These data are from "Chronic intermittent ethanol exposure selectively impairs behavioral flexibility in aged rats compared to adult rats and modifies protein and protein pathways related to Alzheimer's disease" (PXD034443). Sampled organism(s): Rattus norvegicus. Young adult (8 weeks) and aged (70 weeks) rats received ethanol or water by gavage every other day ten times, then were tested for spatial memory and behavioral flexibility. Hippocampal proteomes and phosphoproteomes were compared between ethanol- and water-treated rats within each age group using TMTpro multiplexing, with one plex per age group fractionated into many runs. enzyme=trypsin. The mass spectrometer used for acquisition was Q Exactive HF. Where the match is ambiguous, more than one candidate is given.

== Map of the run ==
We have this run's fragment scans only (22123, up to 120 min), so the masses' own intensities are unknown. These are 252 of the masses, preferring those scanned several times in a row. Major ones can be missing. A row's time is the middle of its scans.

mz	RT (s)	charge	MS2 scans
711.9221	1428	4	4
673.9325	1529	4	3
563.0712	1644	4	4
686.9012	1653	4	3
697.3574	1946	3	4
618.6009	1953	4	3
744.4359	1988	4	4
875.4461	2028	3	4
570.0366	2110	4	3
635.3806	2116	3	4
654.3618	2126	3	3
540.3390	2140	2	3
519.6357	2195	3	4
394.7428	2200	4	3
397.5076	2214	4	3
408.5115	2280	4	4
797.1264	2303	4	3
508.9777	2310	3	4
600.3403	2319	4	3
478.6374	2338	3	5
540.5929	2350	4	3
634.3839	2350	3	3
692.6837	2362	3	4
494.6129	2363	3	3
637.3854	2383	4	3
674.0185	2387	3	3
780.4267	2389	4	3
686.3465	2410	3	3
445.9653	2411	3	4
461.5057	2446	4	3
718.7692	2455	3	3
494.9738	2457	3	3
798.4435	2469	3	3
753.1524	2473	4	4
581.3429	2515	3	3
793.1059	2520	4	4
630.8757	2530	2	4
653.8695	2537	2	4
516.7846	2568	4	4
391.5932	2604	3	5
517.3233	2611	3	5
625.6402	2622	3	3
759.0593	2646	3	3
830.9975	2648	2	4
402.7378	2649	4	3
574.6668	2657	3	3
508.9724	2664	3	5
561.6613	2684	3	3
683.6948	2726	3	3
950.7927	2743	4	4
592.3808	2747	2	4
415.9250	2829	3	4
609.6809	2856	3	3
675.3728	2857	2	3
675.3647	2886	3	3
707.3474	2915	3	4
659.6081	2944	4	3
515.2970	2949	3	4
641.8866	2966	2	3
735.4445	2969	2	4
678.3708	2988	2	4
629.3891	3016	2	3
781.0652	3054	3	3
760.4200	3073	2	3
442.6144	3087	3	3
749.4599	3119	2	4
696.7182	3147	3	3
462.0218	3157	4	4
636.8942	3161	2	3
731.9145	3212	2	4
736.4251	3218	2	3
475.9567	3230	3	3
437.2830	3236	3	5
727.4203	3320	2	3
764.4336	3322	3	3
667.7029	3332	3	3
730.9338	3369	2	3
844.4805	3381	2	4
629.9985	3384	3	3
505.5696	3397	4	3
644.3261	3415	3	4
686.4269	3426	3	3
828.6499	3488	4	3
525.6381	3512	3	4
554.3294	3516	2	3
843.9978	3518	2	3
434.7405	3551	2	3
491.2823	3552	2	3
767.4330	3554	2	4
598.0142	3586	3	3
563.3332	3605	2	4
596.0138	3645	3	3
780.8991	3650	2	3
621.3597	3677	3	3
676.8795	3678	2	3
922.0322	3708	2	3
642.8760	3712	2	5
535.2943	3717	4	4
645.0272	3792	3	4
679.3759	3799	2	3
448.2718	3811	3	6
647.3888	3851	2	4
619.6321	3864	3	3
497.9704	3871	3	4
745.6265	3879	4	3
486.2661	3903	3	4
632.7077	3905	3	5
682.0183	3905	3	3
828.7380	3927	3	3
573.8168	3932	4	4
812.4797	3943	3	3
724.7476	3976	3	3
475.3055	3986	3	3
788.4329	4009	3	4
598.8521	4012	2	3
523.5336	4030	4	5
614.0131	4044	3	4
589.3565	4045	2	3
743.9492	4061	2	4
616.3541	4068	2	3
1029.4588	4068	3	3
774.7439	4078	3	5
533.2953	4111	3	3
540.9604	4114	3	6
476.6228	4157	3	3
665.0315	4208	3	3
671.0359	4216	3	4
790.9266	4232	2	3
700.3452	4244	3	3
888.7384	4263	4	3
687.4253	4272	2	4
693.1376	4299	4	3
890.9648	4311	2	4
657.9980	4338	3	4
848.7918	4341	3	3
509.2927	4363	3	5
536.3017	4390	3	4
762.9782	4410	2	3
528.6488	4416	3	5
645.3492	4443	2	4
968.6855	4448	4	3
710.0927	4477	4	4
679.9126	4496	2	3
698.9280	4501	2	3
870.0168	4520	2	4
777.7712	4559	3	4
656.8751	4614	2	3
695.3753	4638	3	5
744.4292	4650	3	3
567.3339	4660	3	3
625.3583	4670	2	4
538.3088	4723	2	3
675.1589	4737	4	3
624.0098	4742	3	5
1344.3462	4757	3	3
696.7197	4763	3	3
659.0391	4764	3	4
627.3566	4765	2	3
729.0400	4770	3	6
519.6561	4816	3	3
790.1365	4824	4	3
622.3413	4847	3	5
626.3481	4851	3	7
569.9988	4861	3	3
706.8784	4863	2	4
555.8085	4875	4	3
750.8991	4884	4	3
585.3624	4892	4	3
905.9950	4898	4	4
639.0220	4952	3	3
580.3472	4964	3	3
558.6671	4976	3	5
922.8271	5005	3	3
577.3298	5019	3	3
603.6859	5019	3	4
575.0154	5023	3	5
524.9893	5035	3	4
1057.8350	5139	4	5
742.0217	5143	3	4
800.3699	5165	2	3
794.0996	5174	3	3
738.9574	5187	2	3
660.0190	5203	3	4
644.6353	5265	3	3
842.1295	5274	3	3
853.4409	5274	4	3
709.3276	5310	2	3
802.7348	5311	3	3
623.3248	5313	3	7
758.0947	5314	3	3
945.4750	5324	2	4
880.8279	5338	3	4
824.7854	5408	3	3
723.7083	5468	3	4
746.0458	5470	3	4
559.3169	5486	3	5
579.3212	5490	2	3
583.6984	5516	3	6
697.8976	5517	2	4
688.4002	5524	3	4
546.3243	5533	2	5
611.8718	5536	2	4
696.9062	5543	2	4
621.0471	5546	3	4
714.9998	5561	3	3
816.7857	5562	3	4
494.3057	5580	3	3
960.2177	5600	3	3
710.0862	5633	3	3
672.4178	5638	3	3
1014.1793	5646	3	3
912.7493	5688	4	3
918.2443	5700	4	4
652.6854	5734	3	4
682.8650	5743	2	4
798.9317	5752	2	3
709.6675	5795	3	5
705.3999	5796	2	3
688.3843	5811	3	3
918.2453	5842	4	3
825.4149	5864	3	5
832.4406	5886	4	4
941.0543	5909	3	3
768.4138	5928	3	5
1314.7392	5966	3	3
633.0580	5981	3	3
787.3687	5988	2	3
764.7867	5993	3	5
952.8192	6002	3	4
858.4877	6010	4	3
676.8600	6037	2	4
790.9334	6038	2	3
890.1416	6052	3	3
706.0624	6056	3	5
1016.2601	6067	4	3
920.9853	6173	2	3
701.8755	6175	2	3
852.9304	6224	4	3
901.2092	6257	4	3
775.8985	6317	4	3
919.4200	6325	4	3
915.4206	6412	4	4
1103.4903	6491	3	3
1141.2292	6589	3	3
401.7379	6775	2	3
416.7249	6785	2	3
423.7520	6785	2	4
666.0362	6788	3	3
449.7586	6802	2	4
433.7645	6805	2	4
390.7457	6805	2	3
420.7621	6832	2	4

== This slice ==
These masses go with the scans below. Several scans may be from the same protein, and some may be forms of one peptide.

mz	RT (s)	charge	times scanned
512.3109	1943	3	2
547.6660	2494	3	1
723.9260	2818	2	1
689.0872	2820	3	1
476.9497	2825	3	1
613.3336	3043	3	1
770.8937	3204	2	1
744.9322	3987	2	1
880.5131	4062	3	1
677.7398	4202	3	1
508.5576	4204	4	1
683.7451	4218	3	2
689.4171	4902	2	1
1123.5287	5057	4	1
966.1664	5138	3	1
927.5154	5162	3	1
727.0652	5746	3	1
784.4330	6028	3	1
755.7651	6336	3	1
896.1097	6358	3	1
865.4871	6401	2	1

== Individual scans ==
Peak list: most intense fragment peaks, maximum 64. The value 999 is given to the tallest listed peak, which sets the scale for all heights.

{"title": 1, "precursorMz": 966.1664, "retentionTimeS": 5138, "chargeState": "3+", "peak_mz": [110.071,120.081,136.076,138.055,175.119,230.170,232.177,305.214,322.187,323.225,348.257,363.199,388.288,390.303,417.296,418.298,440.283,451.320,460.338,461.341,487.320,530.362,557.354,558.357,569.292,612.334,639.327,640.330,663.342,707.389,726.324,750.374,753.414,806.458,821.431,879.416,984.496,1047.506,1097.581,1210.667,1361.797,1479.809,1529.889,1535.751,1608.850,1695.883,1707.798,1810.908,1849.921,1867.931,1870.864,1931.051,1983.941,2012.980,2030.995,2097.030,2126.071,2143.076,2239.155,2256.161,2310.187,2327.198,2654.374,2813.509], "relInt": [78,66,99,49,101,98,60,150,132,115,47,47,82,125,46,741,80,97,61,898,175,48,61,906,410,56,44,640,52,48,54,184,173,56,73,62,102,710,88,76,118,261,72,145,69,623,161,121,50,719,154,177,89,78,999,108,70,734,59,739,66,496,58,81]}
What each peak is: 175.119 -> y1, 363.199 -> y3, 663.342 -> y7, 750.374 -> y8, 879.416 -> y9, 1047.506 -> y11, 1479.809 -> y12, 1608.850 -> y13, 1695.883 -> y14, 1810.908 -> y15, 1867.931 -> y16, 2030.995 -> y17, 418.298 -> b1, 569.292 -> b2, 640.330 -> b3, 753.414 -> b4, 1849.921 -> y16-H2O, 2012.980 -> y17-H2O, 2126.071 -> y18-H2O, 2239.155 -> y19-H2O, 2310.187 -> y20-H2O, 390.303 -> a1, 612.334 -> a3, 530.362 -> internal K[TMTpro]P, 136.076 -> imm. Y, 305.214 -> tag ion
Putative peptide: [TMTpro]-LC[Trioxidation]ALLYGDSEK[TMTpro]PAESGGSVTSR (confidence 0.90)

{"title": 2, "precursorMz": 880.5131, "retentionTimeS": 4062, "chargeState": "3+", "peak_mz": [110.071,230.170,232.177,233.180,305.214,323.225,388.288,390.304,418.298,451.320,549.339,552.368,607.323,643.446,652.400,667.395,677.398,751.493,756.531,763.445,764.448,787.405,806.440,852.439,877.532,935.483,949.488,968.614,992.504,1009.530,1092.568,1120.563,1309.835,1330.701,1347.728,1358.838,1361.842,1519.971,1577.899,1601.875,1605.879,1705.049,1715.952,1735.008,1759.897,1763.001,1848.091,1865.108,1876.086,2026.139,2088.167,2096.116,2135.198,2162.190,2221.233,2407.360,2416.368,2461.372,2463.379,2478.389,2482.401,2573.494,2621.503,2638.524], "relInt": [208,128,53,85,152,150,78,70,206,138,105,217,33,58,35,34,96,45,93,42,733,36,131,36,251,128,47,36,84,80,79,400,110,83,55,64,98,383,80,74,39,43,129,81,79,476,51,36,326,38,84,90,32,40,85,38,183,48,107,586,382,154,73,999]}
What each peak is: 451.320 -> y1, 552.368 -> y2, 667.395 -> y3, 764.448 -> y4, 877.532 -> y5, 1309.835 -> y6, 1519.971 -> y8, 1705.049 -> y10, 418.298 -> b1, 549.339 -> b2, 677.398 -> b3, 806.440 -> b4, 935.483 -> b5, 992.504 -> b6, 1120.563 -> b7, 1330.701 -> b9, 1763.001 -> b10, 1876.086 -> b11, 2088.167 -> b13, 390.304 -> a1, 1092.568 -> a7, 1735.008 -> a10, 1848.091 -> a11, 643.446 -> internal PLK[TMTpro], 756.531 -> internal PLK[TMTpro]L, 968.614 -> internal PLK[TMTpro]LPD, 305.214 -> tag ion
Putative peptide: [TMTpro]-IMQEEGQPLK[TMTpro]LPDTK[TMTpro] (confidence 0.99)

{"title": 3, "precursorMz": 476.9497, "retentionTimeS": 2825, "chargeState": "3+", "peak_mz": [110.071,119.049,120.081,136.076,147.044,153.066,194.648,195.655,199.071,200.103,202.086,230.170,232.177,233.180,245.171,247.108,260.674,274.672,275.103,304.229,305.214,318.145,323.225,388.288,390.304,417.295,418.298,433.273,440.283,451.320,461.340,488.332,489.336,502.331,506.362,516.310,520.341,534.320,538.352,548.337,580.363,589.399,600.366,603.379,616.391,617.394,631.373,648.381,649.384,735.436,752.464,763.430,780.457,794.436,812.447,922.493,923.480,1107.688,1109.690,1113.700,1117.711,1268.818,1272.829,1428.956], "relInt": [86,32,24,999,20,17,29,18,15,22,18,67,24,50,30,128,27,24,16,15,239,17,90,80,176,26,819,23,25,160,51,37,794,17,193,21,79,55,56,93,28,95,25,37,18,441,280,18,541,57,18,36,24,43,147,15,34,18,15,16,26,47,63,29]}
What each peak is: 451.320 -> y1, 520.341 -> y2, 260.674 -> y2++, 649.384 -> y3, 812.447 -> y4, 418.298 -> b1, 489.336 -> b2, 617.394 -> b3, 780.457 -> b4, 502.331 -> y2-H2O, 631.373 -> y3-H2O, 794.436 -> y4-H2O, 922.493 -> y5-H2O, 923.480 -> y5-NH3, 600.366 -> b3-NH3, 763.430 -> b4-NH3, 390.304 -> a1, 461.340 -> a2, 589.399 -> a3, 752.464 -> a4, 199.071 -> internal ES[Dehydrated], 200.103 -> internal AQ, 136.076 -> imm. Y, 305.214 -> tag ion
Putative peptide: [TMTpro]-LAQYES[Dehydrated]K[TMTpro] (confidence 0.75); [TMTpro]-LAQYE[Dehydrated]SK[TMTpro] (confidence 0.15)
The site of the modification is ambiguous.

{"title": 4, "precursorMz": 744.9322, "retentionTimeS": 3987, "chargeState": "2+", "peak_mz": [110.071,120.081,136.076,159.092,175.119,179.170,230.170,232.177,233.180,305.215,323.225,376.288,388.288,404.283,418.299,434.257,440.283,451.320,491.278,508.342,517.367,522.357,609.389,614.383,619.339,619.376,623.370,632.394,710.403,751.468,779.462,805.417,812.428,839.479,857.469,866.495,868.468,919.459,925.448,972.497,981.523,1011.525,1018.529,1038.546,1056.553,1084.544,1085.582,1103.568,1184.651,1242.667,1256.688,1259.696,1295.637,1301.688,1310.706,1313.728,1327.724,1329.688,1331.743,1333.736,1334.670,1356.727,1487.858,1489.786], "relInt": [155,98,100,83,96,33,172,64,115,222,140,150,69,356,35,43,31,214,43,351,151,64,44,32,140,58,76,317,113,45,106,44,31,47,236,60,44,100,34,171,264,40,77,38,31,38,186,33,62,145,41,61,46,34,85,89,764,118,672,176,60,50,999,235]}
What each peak is: 451.320 -> y1, 508.342 -> y2, 623.370 -> y3, 710.403 -> y4, 857.469 -> y5, 972.497 -> y6, 1085.582 -> y7, 404.283 -> b1, 517.367 -> b2, 632.394 -> b3, 779.462 -> b4, 866.495 -> b5, 981.523 -> b6, 1038.546 -> b7, 614.383 -> b3-H2O, 376.288 -> a1, 751.468 -> a4, 120.081 -> imm. F, 305.215 -> tag ion
Putative peptide: [TMTpro]-VIDFSDGK[TMTpro] (confidence 0.99)

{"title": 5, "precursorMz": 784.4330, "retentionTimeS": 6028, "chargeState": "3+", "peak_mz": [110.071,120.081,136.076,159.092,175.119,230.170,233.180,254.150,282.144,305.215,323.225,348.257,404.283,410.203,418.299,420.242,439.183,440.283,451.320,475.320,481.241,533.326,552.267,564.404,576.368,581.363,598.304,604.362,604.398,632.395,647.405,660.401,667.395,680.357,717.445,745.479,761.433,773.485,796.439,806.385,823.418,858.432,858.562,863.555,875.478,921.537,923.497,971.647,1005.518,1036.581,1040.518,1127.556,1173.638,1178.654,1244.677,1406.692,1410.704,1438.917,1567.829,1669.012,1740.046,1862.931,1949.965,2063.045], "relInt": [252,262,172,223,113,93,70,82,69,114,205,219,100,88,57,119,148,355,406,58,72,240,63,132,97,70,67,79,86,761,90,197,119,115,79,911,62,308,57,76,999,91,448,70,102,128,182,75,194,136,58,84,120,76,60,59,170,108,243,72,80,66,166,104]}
What each peak is: 175.119 -> y1, 923.497 -> y8, 1036.581 -> y9, 1173.638 -> y10, 1244.677 -> y11, 418.299 -> b1, 604.362 -> b3, 717.445 -> b4, 921.537 -> b6, 1178.654 -> b8, 576.368 -> a3, 110.071 -> imm. H, 120.081 -> imm. F, 136.076 -> imm. Y, 159.092 -> imm. W, 305.215 -> tag ion
Putative peptide: [TMTpro]-LADLFGWAHLANTYISVR (confidence 0.95)

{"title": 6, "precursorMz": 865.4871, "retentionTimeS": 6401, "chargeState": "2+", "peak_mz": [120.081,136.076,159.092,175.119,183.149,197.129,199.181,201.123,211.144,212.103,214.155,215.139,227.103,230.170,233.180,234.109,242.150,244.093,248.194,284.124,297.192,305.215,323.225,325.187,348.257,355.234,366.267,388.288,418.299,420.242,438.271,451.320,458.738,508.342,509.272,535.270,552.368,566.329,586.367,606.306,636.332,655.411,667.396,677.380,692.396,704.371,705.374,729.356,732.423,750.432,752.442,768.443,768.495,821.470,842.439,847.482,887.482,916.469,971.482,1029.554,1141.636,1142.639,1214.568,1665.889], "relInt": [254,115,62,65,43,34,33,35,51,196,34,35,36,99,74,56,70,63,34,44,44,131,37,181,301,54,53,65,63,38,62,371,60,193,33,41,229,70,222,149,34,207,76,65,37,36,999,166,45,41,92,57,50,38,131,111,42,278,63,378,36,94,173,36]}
What each peak is: 234.109 -> y2, 420.242 -> b1, 535.270 -> b2, 606.306 -> b3, 705.374 -> b4, 916.469 -> b6, 1029.554 -> b7, 1142.639 -> b8, 677.380 -> a4, 325.187 -> internal PNL, 355.234 -> internal LIQ, 438.271 -> internal PNLI, 566.329 -> internal PNLIQ, 305.215 -> tag ion
Putative peptide: [TMTpro]-DDAVPNLIQLITN (confidence 0.99)

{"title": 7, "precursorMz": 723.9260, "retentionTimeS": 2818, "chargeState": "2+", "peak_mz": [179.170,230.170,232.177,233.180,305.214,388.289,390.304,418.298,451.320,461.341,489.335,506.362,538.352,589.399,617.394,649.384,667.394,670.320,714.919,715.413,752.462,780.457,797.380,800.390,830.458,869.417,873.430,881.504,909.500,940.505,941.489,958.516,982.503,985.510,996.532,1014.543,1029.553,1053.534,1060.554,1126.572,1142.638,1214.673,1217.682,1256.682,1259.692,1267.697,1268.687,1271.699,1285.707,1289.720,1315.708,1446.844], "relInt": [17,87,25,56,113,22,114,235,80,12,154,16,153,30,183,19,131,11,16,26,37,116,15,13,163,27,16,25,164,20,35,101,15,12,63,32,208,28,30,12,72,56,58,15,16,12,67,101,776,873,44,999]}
What each peak is: 451.320 -> y1, 538.352 -> y2, 667.394 -> y3, 830.458 -> y4, 958.516 -> y5, 1029.553 -> y6, 418.298 -> b1, 489.335 -> b2, 617.394 -> b3, 780.457 -> b4, 909.500 -> b5, 996.532 -> b6, 649.384 -> y3-H2O, 940.505 -> y5-H2O, 941.489 -> y5-NH3, 390.304 -> a1, 461.341 -> a2, 589.399 -> a3, 752.462 -> a4, 881.504 -> a5, 714.919 -> prec-H2O++, 715.413 -> prec-NH3++, 1446.844 -> prec, 305.214 -> tag ion
Putative peptide: [TMTpro]-LAQYESK[TMTpro] (confidence 0.99)

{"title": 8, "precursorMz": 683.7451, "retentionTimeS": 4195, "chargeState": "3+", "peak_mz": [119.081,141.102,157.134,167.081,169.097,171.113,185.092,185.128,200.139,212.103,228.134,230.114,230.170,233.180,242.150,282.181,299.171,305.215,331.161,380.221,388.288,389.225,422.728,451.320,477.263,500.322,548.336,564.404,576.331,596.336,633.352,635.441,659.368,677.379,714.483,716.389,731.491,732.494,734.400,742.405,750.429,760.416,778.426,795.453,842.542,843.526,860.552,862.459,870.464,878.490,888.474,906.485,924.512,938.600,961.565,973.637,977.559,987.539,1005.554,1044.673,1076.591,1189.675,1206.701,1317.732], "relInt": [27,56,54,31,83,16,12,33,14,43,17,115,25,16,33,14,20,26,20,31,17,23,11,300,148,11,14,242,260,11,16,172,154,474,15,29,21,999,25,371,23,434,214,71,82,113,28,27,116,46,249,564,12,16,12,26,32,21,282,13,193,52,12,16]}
What each peak is: 451.320 -> y1, 564.404 -> y2, 635.441 -> y3, 732.494 -> y4, 860.552 -> y5, 973.637 -> y6, 1044.673 -> y7, 477.263 -> b2, 576.331 -> b3, 677.379 -> b4, 778.426 -> b5, 906.485 -> b6, 1005.554 -> b7, 1076.591 -> b8, 1189.675 -> b9, 1317.732 -> b10, 714.483 -> y4-H2O, 843.526 -> y5-NH3, 659.368 -> b4-H2O, 760.416 -> b5-H2O, 888.474 -> b6-H2O, 987.539 -> b7-H2O, 548.336 -> a3, 750.429 -> a5, 878.490 -> a6, 977.559 -> a7, 141.102 -> internal PA-CO, 157.134 -> internal AL-CO, 169.097 -> internal PA, 171.113 -> internal VA, 185.128 -> internal AL, 200.139 -> internal QV-CO, 212.103 -> internal TQ-H2O, 228.134 -> internal QV, 230.114 -> internal TQ, 242.150 -> internal LQ, 282.181 -> internal PAL, 299.171 -> internal QVA, 331.161 -> internal TTQ, 305.215 -> tag ion
Putative peptide: [TMTpro]-GDVTTQVALQPALK[TMTpro] (confidence 0.99)

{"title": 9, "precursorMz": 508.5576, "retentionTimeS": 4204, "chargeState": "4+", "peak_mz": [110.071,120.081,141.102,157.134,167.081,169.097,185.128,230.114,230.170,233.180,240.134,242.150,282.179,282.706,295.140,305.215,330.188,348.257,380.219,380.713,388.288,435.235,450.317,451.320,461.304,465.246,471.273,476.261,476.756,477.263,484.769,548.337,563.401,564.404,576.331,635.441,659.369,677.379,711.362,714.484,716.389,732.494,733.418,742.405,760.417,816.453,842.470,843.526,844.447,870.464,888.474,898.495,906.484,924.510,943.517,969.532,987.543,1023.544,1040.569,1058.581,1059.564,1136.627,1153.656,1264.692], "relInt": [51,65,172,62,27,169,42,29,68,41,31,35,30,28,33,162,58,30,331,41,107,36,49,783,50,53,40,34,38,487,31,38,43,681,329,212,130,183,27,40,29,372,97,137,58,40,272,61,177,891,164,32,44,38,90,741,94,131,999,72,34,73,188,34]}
What each peak is: no assignments
Putative peptide: unidentified

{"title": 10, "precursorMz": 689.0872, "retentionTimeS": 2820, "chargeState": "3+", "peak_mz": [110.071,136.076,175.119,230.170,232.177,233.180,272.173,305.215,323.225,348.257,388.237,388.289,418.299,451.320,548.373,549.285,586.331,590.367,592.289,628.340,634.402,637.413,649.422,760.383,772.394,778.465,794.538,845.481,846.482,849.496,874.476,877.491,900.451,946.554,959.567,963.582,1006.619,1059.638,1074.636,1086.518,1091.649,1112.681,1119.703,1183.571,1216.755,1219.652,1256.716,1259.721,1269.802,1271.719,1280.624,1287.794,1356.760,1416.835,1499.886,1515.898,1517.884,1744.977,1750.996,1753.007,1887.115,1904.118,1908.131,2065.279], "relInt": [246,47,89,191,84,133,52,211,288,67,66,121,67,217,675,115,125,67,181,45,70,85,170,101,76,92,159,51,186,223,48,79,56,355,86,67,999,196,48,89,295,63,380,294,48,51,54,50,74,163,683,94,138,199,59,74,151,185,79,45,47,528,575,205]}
What each peak is: 451.320 -> y1, 548.373 -> y2, 649.422 -> y3, 778.465 -> y4, 849.496 -> y5, 946.554 -> y6, 1059.638 -> y7, 1271.719 -> y9, 794.538 -> b2, 1006.619 -> b4, 1119.703 -> b5, 1216.755 -> b6, 1287.794 -> b7, 1416.835 -> b8, 1517.884 -> b9, 1499.886 -> b9-H2O, 305.215 -> tag ion
Putative peptide: [TMTpro]-GK[TMTpro]PDLPAETPK[TMTpro] (confidence 0.99)

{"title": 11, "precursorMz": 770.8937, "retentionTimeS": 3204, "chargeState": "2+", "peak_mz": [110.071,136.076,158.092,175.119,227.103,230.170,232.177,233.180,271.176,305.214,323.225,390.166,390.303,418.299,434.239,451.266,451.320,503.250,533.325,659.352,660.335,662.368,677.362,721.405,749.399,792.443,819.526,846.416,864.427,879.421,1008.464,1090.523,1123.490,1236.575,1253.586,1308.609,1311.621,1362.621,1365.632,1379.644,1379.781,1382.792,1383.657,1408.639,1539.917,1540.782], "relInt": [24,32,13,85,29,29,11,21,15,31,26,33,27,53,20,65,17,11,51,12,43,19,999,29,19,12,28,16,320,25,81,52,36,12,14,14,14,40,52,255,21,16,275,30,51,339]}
What each peak is: 175.119 -> y1, 451.266 -> y3, 677.362 -> y5, 879.421 -> y7, 1008.464 -> y8, 1123.490 -> y9, 418.299 -> b1, 533.325 -> b2, 662.368 -> b3, 749.399 -> b4, 864.427 -> b5, 1090.523 -> b7, 1253.586 -> b8, 158.092 -> y1-NH3, 271.176 -> y2-NH3, 434.239 -> y3-NH3, 659.352 -> y5-H2O, 660.335 -> y5-NH3, 846.416 -> b5-H2O, 390.303 -> a1, 721.405 -> a4, 1540.782 -> prec, 227.103 -> internal PE, 390.166 -> internal PEY, 503.250 -> internal PEYL, 136.076 -> imm. Y, 305.214 -> tag ion
Putative peptide: [TMTpro]-IN[Deamidated]ESDPEYLR (confidence 0.99)

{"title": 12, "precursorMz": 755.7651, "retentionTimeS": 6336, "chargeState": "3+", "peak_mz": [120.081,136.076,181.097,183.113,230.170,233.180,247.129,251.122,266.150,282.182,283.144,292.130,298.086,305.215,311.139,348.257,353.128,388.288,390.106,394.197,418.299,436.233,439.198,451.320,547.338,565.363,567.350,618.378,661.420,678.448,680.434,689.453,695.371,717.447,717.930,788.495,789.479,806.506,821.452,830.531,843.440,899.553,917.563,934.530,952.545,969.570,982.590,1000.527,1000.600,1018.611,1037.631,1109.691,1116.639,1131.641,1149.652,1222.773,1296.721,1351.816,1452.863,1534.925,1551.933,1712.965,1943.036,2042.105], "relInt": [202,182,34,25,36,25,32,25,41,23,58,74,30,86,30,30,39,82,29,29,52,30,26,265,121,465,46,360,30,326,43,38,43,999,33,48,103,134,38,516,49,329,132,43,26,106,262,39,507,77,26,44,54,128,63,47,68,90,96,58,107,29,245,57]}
What each peak is: 451.320 -> y1, 565.363 -> y2, 678.448 -> y3, 806.506 -> y4, 969.570 -> y5, 1116.639 -> y6, 418.299 -> b1, 547.338 -> b2, 618.378 -> b3, 717.447 -> b4, 830.531 -> b5, 917.563 -> b6, 1018.611 -> b7, 1149.652 -> b8, 1296.721 -> b9, 661.420 -> y3-NH3, 788.495 -> y4-H2O, 789.479 -> y4-NH3, 952.545 -> y5-NH3, 899.553 -> b6-H2O, 1000.600 -> b7-H2O, 1131.641 -> b8-H2O, 689.453 -> a4, 283.144 -> internal FY-CO, 292.130 -> internal YQ, 311.139 -> internal FY, 439.198 -> internal FYQ, 120.081 -> imm. F, 136.076 -> imm. Y, 305.215 -> tag ion
Putative peptide: [TMTpro]-LEAVLSTMFYQLNK[TMTpro] (confidence 0.99)

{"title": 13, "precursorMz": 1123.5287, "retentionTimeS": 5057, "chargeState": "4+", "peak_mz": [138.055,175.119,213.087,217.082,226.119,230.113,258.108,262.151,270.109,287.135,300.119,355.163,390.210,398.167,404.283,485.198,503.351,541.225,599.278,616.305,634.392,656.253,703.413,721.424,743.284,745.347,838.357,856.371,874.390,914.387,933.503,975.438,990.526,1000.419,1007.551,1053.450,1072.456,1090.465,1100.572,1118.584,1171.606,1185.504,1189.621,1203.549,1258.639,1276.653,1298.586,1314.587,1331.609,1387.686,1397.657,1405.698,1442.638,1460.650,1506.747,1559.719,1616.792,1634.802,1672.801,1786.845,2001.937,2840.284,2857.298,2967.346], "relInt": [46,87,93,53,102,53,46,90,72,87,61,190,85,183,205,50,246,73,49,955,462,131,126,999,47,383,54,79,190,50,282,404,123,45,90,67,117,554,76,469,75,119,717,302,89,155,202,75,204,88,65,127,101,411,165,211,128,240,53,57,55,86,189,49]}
What each peak is: 175.119 -> y1, 262.151 -> y2, 390.210 -> y3, 616.305 -> y5, 745.347 -> y6, 874.390 -> y7, 975.438 -> y8, 1090.465 -> y9, 1203.549 -> y10, 1331.609 -> y11, 1460.650 -> y12, 1559.719 -> y13, 1672.801 -> y14, 1786.845 -> y15, 2001.937 -> y18, 2857.298 -> y26, 404.283 -> b1, 503.351 -> b2, 634.392 -> b3, 721.424 -> b4, 933.503 -> b6, 990.526 -> b7, 1118.584 -> b8, 1189.621 -> b9, 1276.653 -> b10, 1405.698 -> b11, 1506.747 -> b12, 1634.802 -> b13, 599.278 -> y5-NH3, 1072.456 -> y9-H2O, 1314.587 -> y11-NH3, 1442.638 -> y12-H2O, 2840.284 -> y26-NH3, 2967.346 -> y27-H2O, 703.413 -> b4-H2O, 1100.572 -> b8-H2O, 1171.606 -> b9-H2O, 1258.639 -> b10-H2O, 1387.686 -> b11-H2O, 1616.792 -> b13-H2O, 213.087 -> internal PD, 217.082 -> internal SE, 226.119 -> internal QP, 230.113 -> internal TQ, 258.108 -> internal QE, 270.109 -> internal PDG, 287.135 -> internal QAS, 300.119 -> internal SPD, 355.163 -> internal PQE, 398.167 -> internal PDGQ, 541.225 -> internal PQEGE, 656.253 -> internal PQEGED
Putative peptide: [TMTpro]-VVMSPDGQASETQPQEGEDSLGSANLVEQLDTEEPEQSR (confidence 0.99)

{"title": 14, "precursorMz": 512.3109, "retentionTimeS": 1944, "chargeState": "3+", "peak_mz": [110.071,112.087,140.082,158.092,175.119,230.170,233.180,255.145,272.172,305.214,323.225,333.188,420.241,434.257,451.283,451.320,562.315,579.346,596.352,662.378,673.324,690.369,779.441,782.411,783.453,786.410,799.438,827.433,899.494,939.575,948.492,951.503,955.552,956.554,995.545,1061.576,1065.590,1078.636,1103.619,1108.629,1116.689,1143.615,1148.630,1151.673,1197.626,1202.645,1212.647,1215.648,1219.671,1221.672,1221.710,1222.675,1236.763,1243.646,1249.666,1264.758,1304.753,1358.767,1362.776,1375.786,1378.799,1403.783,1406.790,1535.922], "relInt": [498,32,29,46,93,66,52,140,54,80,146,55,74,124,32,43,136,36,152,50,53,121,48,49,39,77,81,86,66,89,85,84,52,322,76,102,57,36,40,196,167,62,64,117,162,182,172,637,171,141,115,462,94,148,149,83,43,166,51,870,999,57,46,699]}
What each peak is: 175.119 -> y1, 272.172 -> y2, 596.352 -> y6, 420.241 -> b1, 939.575 -> b3, 158.092 -> y1-NH3, 255.145 -> y2-NH3, 112.087 -> imm. R-NH3, 305.214 -> tag ion
Putative peptide: [TMTpro]-DSK[TMTpro]PGGLPR (confidence 0.90)

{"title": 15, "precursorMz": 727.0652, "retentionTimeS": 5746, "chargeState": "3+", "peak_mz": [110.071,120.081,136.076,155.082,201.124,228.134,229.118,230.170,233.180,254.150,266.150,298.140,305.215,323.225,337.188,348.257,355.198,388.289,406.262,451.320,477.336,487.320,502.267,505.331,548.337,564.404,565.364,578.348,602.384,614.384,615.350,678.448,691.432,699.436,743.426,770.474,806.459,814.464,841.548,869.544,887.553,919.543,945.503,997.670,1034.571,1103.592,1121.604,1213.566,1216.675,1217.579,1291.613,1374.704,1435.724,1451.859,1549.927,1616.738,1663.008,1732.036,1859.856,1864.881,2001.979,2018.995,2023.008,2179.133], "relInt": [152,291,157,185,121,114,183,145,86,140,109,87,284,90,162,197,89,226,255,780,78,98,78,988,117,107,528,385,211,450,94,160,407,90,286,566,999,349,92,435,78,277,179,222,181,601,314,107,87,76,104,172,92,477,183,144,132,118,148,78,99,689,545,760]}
What each peak is: 451.320 -> y1, 614.384 -> y2, 743.426 -> y3, 814.464 -> y4, 945.503 -> y5, 578.348 -> b3, 691.432 -> b4, 806.459 -> b5, 919.543 -> b6, 1034.571 -> b7, 1121.604 -> b8, 1103.592 -> b8-H2O, 1216.675 -> b9-H2O, 136.076 -> imm. Y, 305.215 -> tag ion
Putative peptide: [TMTpro]-SSVLDLDSLMAEYK[TMTpro] (confidence 0.99)

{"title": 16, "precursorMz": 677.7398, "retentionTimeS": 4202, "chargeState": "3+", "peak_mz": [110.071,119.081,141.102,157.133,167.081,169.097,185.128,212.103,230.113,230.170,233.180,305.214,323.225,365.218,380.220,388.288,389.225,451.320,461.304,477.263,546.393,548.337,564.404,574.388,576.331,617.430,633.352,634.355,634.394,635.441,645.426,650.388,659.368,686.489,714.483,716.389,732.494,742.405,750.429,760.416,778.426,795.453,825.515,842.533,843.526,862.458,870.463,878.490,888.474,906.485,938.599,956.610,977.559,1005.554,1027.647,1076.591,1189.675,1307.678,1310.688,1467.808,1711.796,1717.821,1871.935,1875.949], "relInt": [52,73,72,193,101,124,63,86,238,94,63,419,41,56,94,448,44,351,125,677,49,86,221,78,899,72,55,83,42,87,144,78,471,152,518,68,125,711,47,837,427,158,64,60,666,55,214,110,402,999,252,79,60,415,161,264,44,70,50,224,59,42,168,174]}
What each peak is: no assignments
Putative peptide: not identified

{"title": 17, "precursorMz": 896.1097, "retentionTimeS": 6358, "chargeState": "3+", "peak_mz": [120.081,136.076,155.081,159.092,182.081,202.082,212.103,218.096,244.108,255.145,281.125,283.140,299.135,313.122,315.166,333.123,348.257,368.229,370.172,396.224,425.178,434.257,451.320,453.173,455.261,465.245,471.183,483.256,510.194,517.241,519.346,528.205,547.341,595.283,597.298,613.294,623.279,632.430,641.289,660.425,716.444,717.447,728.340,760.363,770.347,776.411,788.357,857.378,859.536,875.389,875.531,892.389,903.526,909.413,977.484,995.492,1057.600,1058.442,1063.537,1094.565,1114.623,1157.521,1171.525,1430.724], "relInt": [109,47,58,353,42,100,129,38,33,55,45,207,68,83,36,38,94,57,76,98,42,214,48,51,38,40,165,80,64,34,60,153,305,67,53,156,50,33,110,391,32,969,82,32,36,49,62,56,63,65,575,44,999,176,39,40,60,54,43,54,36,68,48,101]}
What each peak is: 182.081 -> y1, 313.122 -> y2, 909.413 -> y9, 434.257 -> b1, 547.341 -> b2, 660.425 -> b3, 717.447 -> b4, 903.526 -> b5, 1057.600 -> b7, 1114.623 -> b8, 1430.724 -> b12, 892.389 -> y9-NH3, 519.346 -> a2, 632.430 -> a3, 875.531 -> a5, 155.081 -> internal PG, 202.082 -> internal SN, 212.103 -> internal PGG, 244.108 -> internal GW, 283.140 -> internal PGGA, 299.135 -> internal PGGS, 315.166 -> internal ISN, 333.123 -> internal SNM, 396.224 -> internal PGGAI, 471.183 -> internal PGGSGD, 483.256 -> internal PGGAIS, 120.081 -> imm. F, 136.076 -> imm. Y, 159.092 -> imm. W
Putative peptide: [TMTpro]-EIIGWPGGSGDGIFSPGGAISNMY (confidence 0.90)

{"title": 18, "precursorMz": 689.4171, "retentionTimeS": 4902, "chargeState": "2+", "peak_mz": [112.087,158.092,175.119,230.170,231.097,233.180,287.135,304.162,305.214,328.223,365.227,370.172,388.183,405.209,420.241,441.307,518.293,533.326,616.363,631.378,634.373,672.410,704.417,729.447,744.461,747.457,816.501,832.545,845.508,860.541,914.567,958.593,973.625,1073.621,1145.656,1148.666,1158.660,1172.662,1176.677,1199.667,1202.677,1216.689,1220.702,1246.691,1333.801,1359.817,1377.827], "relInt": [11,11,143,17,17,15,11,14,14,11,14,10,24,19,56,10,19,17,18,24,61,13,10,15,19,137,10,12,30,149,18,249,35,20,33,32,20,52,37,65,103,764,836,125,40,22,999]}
What each peak is: 175.119 -> y1, 304.162 -> y2, 405.209 -> y3, 518.293 -> y4, 631.378 -> y5, 744.461 -> y6, 845.508 -> y7, 958.593 -> y8, 420.241 -> b1, 533.326 -> b2, 634.373 -> b3, 747.457 -> b4, 860.541 -> b5, 973.625 -> b6, 158.092 -> y1-NH3, 287.135 -> y2-NH3, 388.183 -> y3-NH3, 616.363 -> b3-H2O, 729.447 -> b4-H2O, 832.545 -> a5, 1377.827 -> prec, 328.223 -> internal LTL, 441.307 -> internal LTLL, 112.087 -> imm. R-NH3, 305.214 -> tag ion
Putative peptide: [TMTpro]-DLTLLITER (confidence 0.99)

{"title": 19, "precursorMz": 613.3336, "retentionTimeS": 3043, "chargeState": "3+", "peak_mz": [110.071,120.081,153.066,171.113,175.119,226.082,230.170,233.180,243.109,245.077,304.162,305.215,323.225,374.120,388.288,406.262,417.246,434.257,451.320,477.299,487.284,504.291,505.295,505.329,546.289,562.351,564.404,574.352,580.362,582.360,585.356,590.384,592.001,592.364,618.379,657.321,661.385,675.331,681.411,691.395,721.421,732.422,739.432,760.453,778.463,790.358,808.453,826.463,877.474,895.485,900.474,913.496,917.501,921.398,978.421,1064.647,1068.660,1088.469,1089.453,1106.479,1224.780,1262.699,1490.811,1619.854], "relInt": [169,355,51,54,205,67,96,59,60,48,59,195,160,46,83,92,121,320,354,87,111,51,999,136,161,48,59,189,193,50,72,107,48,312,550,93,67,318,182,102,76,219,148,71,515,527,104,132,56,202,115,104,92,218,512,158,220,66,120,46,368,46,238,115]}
What each peak is: 451.320 -> y1, 580.362 -> y2, 681.411 -> y3, 778.463 -> y4, 406.262 -> b1, 505.329 -> b2, 592.364 -> b3, 739.432 -> b4, 826.463 -> b5, 913.496 -> b6, 562.351 -> y2-H2O, 760.453 -> y4-H2O, 574.352 -> b3-H2O, 721.421 -> b4-H2O, 808.453 -> b5-H2O, 895.485 -> b6-H2O, 592.001 -> prec-CH4SO+++, 120.081 -> imm. F, 305.215 -> tag ion
Putative peptide: [TMTpro]-TVSFSSM[Oxidation]PTEK[TMTpro] (confidence 0.99)

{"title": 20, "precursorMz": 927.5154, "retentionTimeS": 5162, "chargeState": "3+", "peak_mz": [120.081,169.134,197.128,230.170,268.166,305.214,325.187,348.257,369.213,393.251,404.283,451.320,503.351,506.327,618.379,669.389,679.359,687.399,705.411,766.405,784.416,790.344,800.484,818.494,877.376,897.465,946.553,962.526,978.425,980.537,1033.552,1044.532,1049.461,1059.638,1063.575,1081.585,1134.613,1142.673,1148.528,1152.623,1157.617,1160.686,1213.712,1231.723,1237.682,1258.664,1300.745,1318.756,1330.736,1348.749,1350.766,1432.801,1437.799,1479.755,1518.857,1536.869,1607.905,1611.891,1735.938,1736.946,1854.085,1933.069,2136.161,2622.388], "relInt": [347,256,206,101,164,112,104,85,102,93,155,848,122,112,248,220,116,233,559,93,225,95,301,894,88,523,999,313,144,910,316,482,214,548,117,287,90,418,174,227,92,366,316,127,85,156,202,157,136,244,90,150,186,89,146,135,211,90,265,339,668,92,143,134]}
What each peak is: 451.320 -> y1, 669.389 -> y2, 784.416 -> y3, 980.537 -> y5, 1081.585 -> y6, 1152.623 -> y7, 1348.749 -> y9, 404.283 -> b1, 503.351 -> b2, 618.379 -> b3, 705.411 -> b4, 818.494 -> b5, 946.553 -> b6, 1059.638 -> b7, 1160.686 -> b8, 1231.723 -> b9, 1318.756 -> b10, 1432.801 -> b11, 766.405 -> y3-H2O, 962.526 -> y5-H2O, 1063.575 -> y6-H2O, 1134.613 -> y7-H2O, 1330.736 -> y9-H2O, 687.399 -> b4-H2O, 800.484 -> b5-H2O, 1142.673 -> b8-H2O, 1213.712 -> b9-H2O, 1300.745 -> b10-H2O, 1611.891 -> b13-NH3, 169.134 -> internal PV-CO, 197.128 -> internal PV, 268.166 -> internal PVA, 369.213 -> internal PVAT, 305.214 -> tag ion
Putative peptide: [TMTpro]-VVDSLQLTASNPVATPVDW[Dioxidation]K[TMTpro] (confidence 0.90)

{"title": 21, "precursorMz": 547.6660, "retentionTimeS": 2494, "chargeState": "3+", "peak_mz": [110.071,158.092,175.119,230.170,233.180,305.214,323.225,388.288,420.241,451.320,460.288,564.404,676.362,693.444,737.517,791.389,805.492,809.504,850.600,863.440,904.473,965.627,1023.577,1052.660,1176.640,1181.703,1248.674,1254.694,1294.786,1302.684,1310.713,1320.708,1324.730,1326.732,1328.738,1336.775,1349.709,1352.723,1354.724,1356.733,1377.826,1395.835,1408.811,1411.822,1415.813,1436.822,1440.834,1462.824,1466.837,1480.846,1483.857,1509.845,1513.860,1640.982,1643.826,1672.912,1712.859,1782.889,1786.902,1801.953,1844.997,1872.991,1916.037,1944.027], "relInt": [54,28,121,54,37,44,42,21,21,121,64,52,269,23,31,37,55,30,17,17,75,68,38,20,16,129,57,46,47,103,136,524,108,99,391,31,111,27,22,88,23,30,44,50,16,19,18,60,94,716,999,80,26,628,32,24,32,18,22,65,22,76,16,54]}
What each peak is: 175.119 -> y1, 460.288 -> y4, 676.362 -> y6, 791.389 -> y7, 904.473 -> y8, 737.517 -> b1, 850.600 -> b2, 965.627 -> b3, 1052.660 -> b4, 1181.703 -> b5, 1294.786 -> b6, 1395.835 -> b7, 158.092 -> y1-NH3, 1377.826 -> b7-H2O, 1640.982 -> prec, 305.214 -> tag ion
Putative peptide: [TMTpro]-K[TMTpro]LDSELTAR (confidence 0.90)

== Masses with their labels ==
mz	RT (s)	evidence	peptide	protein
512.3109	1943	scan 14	[TMTpro]-DSK[TMTpro]PGGLPR	Plcl2
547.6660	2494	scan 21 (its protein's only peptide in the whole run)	[TMTpro]-K[TMTpro]LDSELTAR	Diaph1 (rests on one peptide)
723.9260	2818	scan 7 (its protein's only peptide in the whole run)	[TMTpro]-LAQYESK[TMTpro]	Eef1b2 (rests on one peptide)
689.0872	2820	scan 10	[TMTpro]-GK[TMTpro]PDLPAETPK[TMTpro]	KIAA1671 homolog (A0A0G2JZ88)
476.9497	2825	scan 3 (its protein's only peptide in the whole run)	[TMTpro]-LAQYES[Dehydrated]K[TMTpro] (site uncertain)	Eef1b2 (rests on one peptide)
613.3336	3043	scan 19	[TMTpro]-TVSFSSM[Oxidation]PTEK[TMTpro]	Plcl2
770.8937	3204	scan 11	[TMTpro]-IN[Deamidated]ESDPEYLR	Add3
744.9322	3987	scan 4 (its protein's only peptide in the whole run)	[TMTpro]-VIDFSDGK[TMTpro]	Ig-like domain-containing protein (A0ABK0LXE8) (rests on one peptide)
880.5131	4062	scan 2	[TMTpro]-IMQEEGQPLK[TMTpro]LPDTK[TMTpro]	Ccdc47
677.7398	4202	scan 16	not assigned	-
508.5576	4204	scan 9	not assigned	-
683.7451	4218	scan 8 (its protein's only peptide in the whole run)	[TMTpro]-GDVTTQVALQPALK[TMTpro]	Sod2 (rests on one peptide)
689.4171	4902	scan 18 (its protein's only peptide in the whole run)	[TMTpro]-DLTLLITER	Shisa4 (rests on one peptide)
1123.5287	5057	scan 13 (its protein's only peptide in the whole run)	[TMTpro]-VVMSPDGQASETQPQEGEDSLGSANLVEQLDTEEPEQSR	Mrps27 (rests on one peptide)
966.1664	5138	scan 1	[TMTpro]-LC[Trioxidation]ALLYGDSEK[TMTpro]PAESGGSVTSR	Gad2
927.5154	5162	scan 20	[TMTpro]-VVDSLQLTASNPVATPVDW[Dioxidation]K[TMTpro]	Prdx6
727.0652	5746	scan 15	[TMTpro]-SSVLDLDSLMAEYK[TMTpro]	KIAA1671 homolog (A0A0G2JZ88)
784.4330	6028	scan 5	[TMTpro]-LADLFGWAHLANTYISVR	Add3
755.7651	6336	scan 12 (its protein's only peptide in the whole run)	[TMTpro]-LEAVLSTMFYQLNK[TMTpro]	Dtna (rests on one peptide)
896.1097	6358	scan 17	[TMTpro]-EIIGWPGGSGDGIFSPGGAISNMY	Gad2
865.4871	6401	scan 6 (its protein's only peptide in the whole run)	[TMTpro]-DDAVPNLIQLITN	Ap1g1 (rests on one peptide)

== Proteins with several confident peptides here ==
- Scans 1 and 17: 2 peptides of Glutamate decarboxylase 2 (Gad2, Q05683). These scans cover residues 44-65 and 226-249 of its 585 residues.
- Scans 5 and 11: 2 peptides of Gamma-adducin (Add3, Q62847). These scans cover residues 28-37 and 147-164 of its 705 residues.
- Scans 10 and 15: 2 peptides of KIAA1671 homolog (Kiaa1671, A0A0G2JZ88). These scans cover residues 1167-1180 and 1406-1416 of its 1770 residues.
- Scans 14 and 19: 2 peptides of Phosphoinositide phospholipase C (Plcl2, F1M324). These scans cover residues 96-104 and 122-132 of its 1128 residues.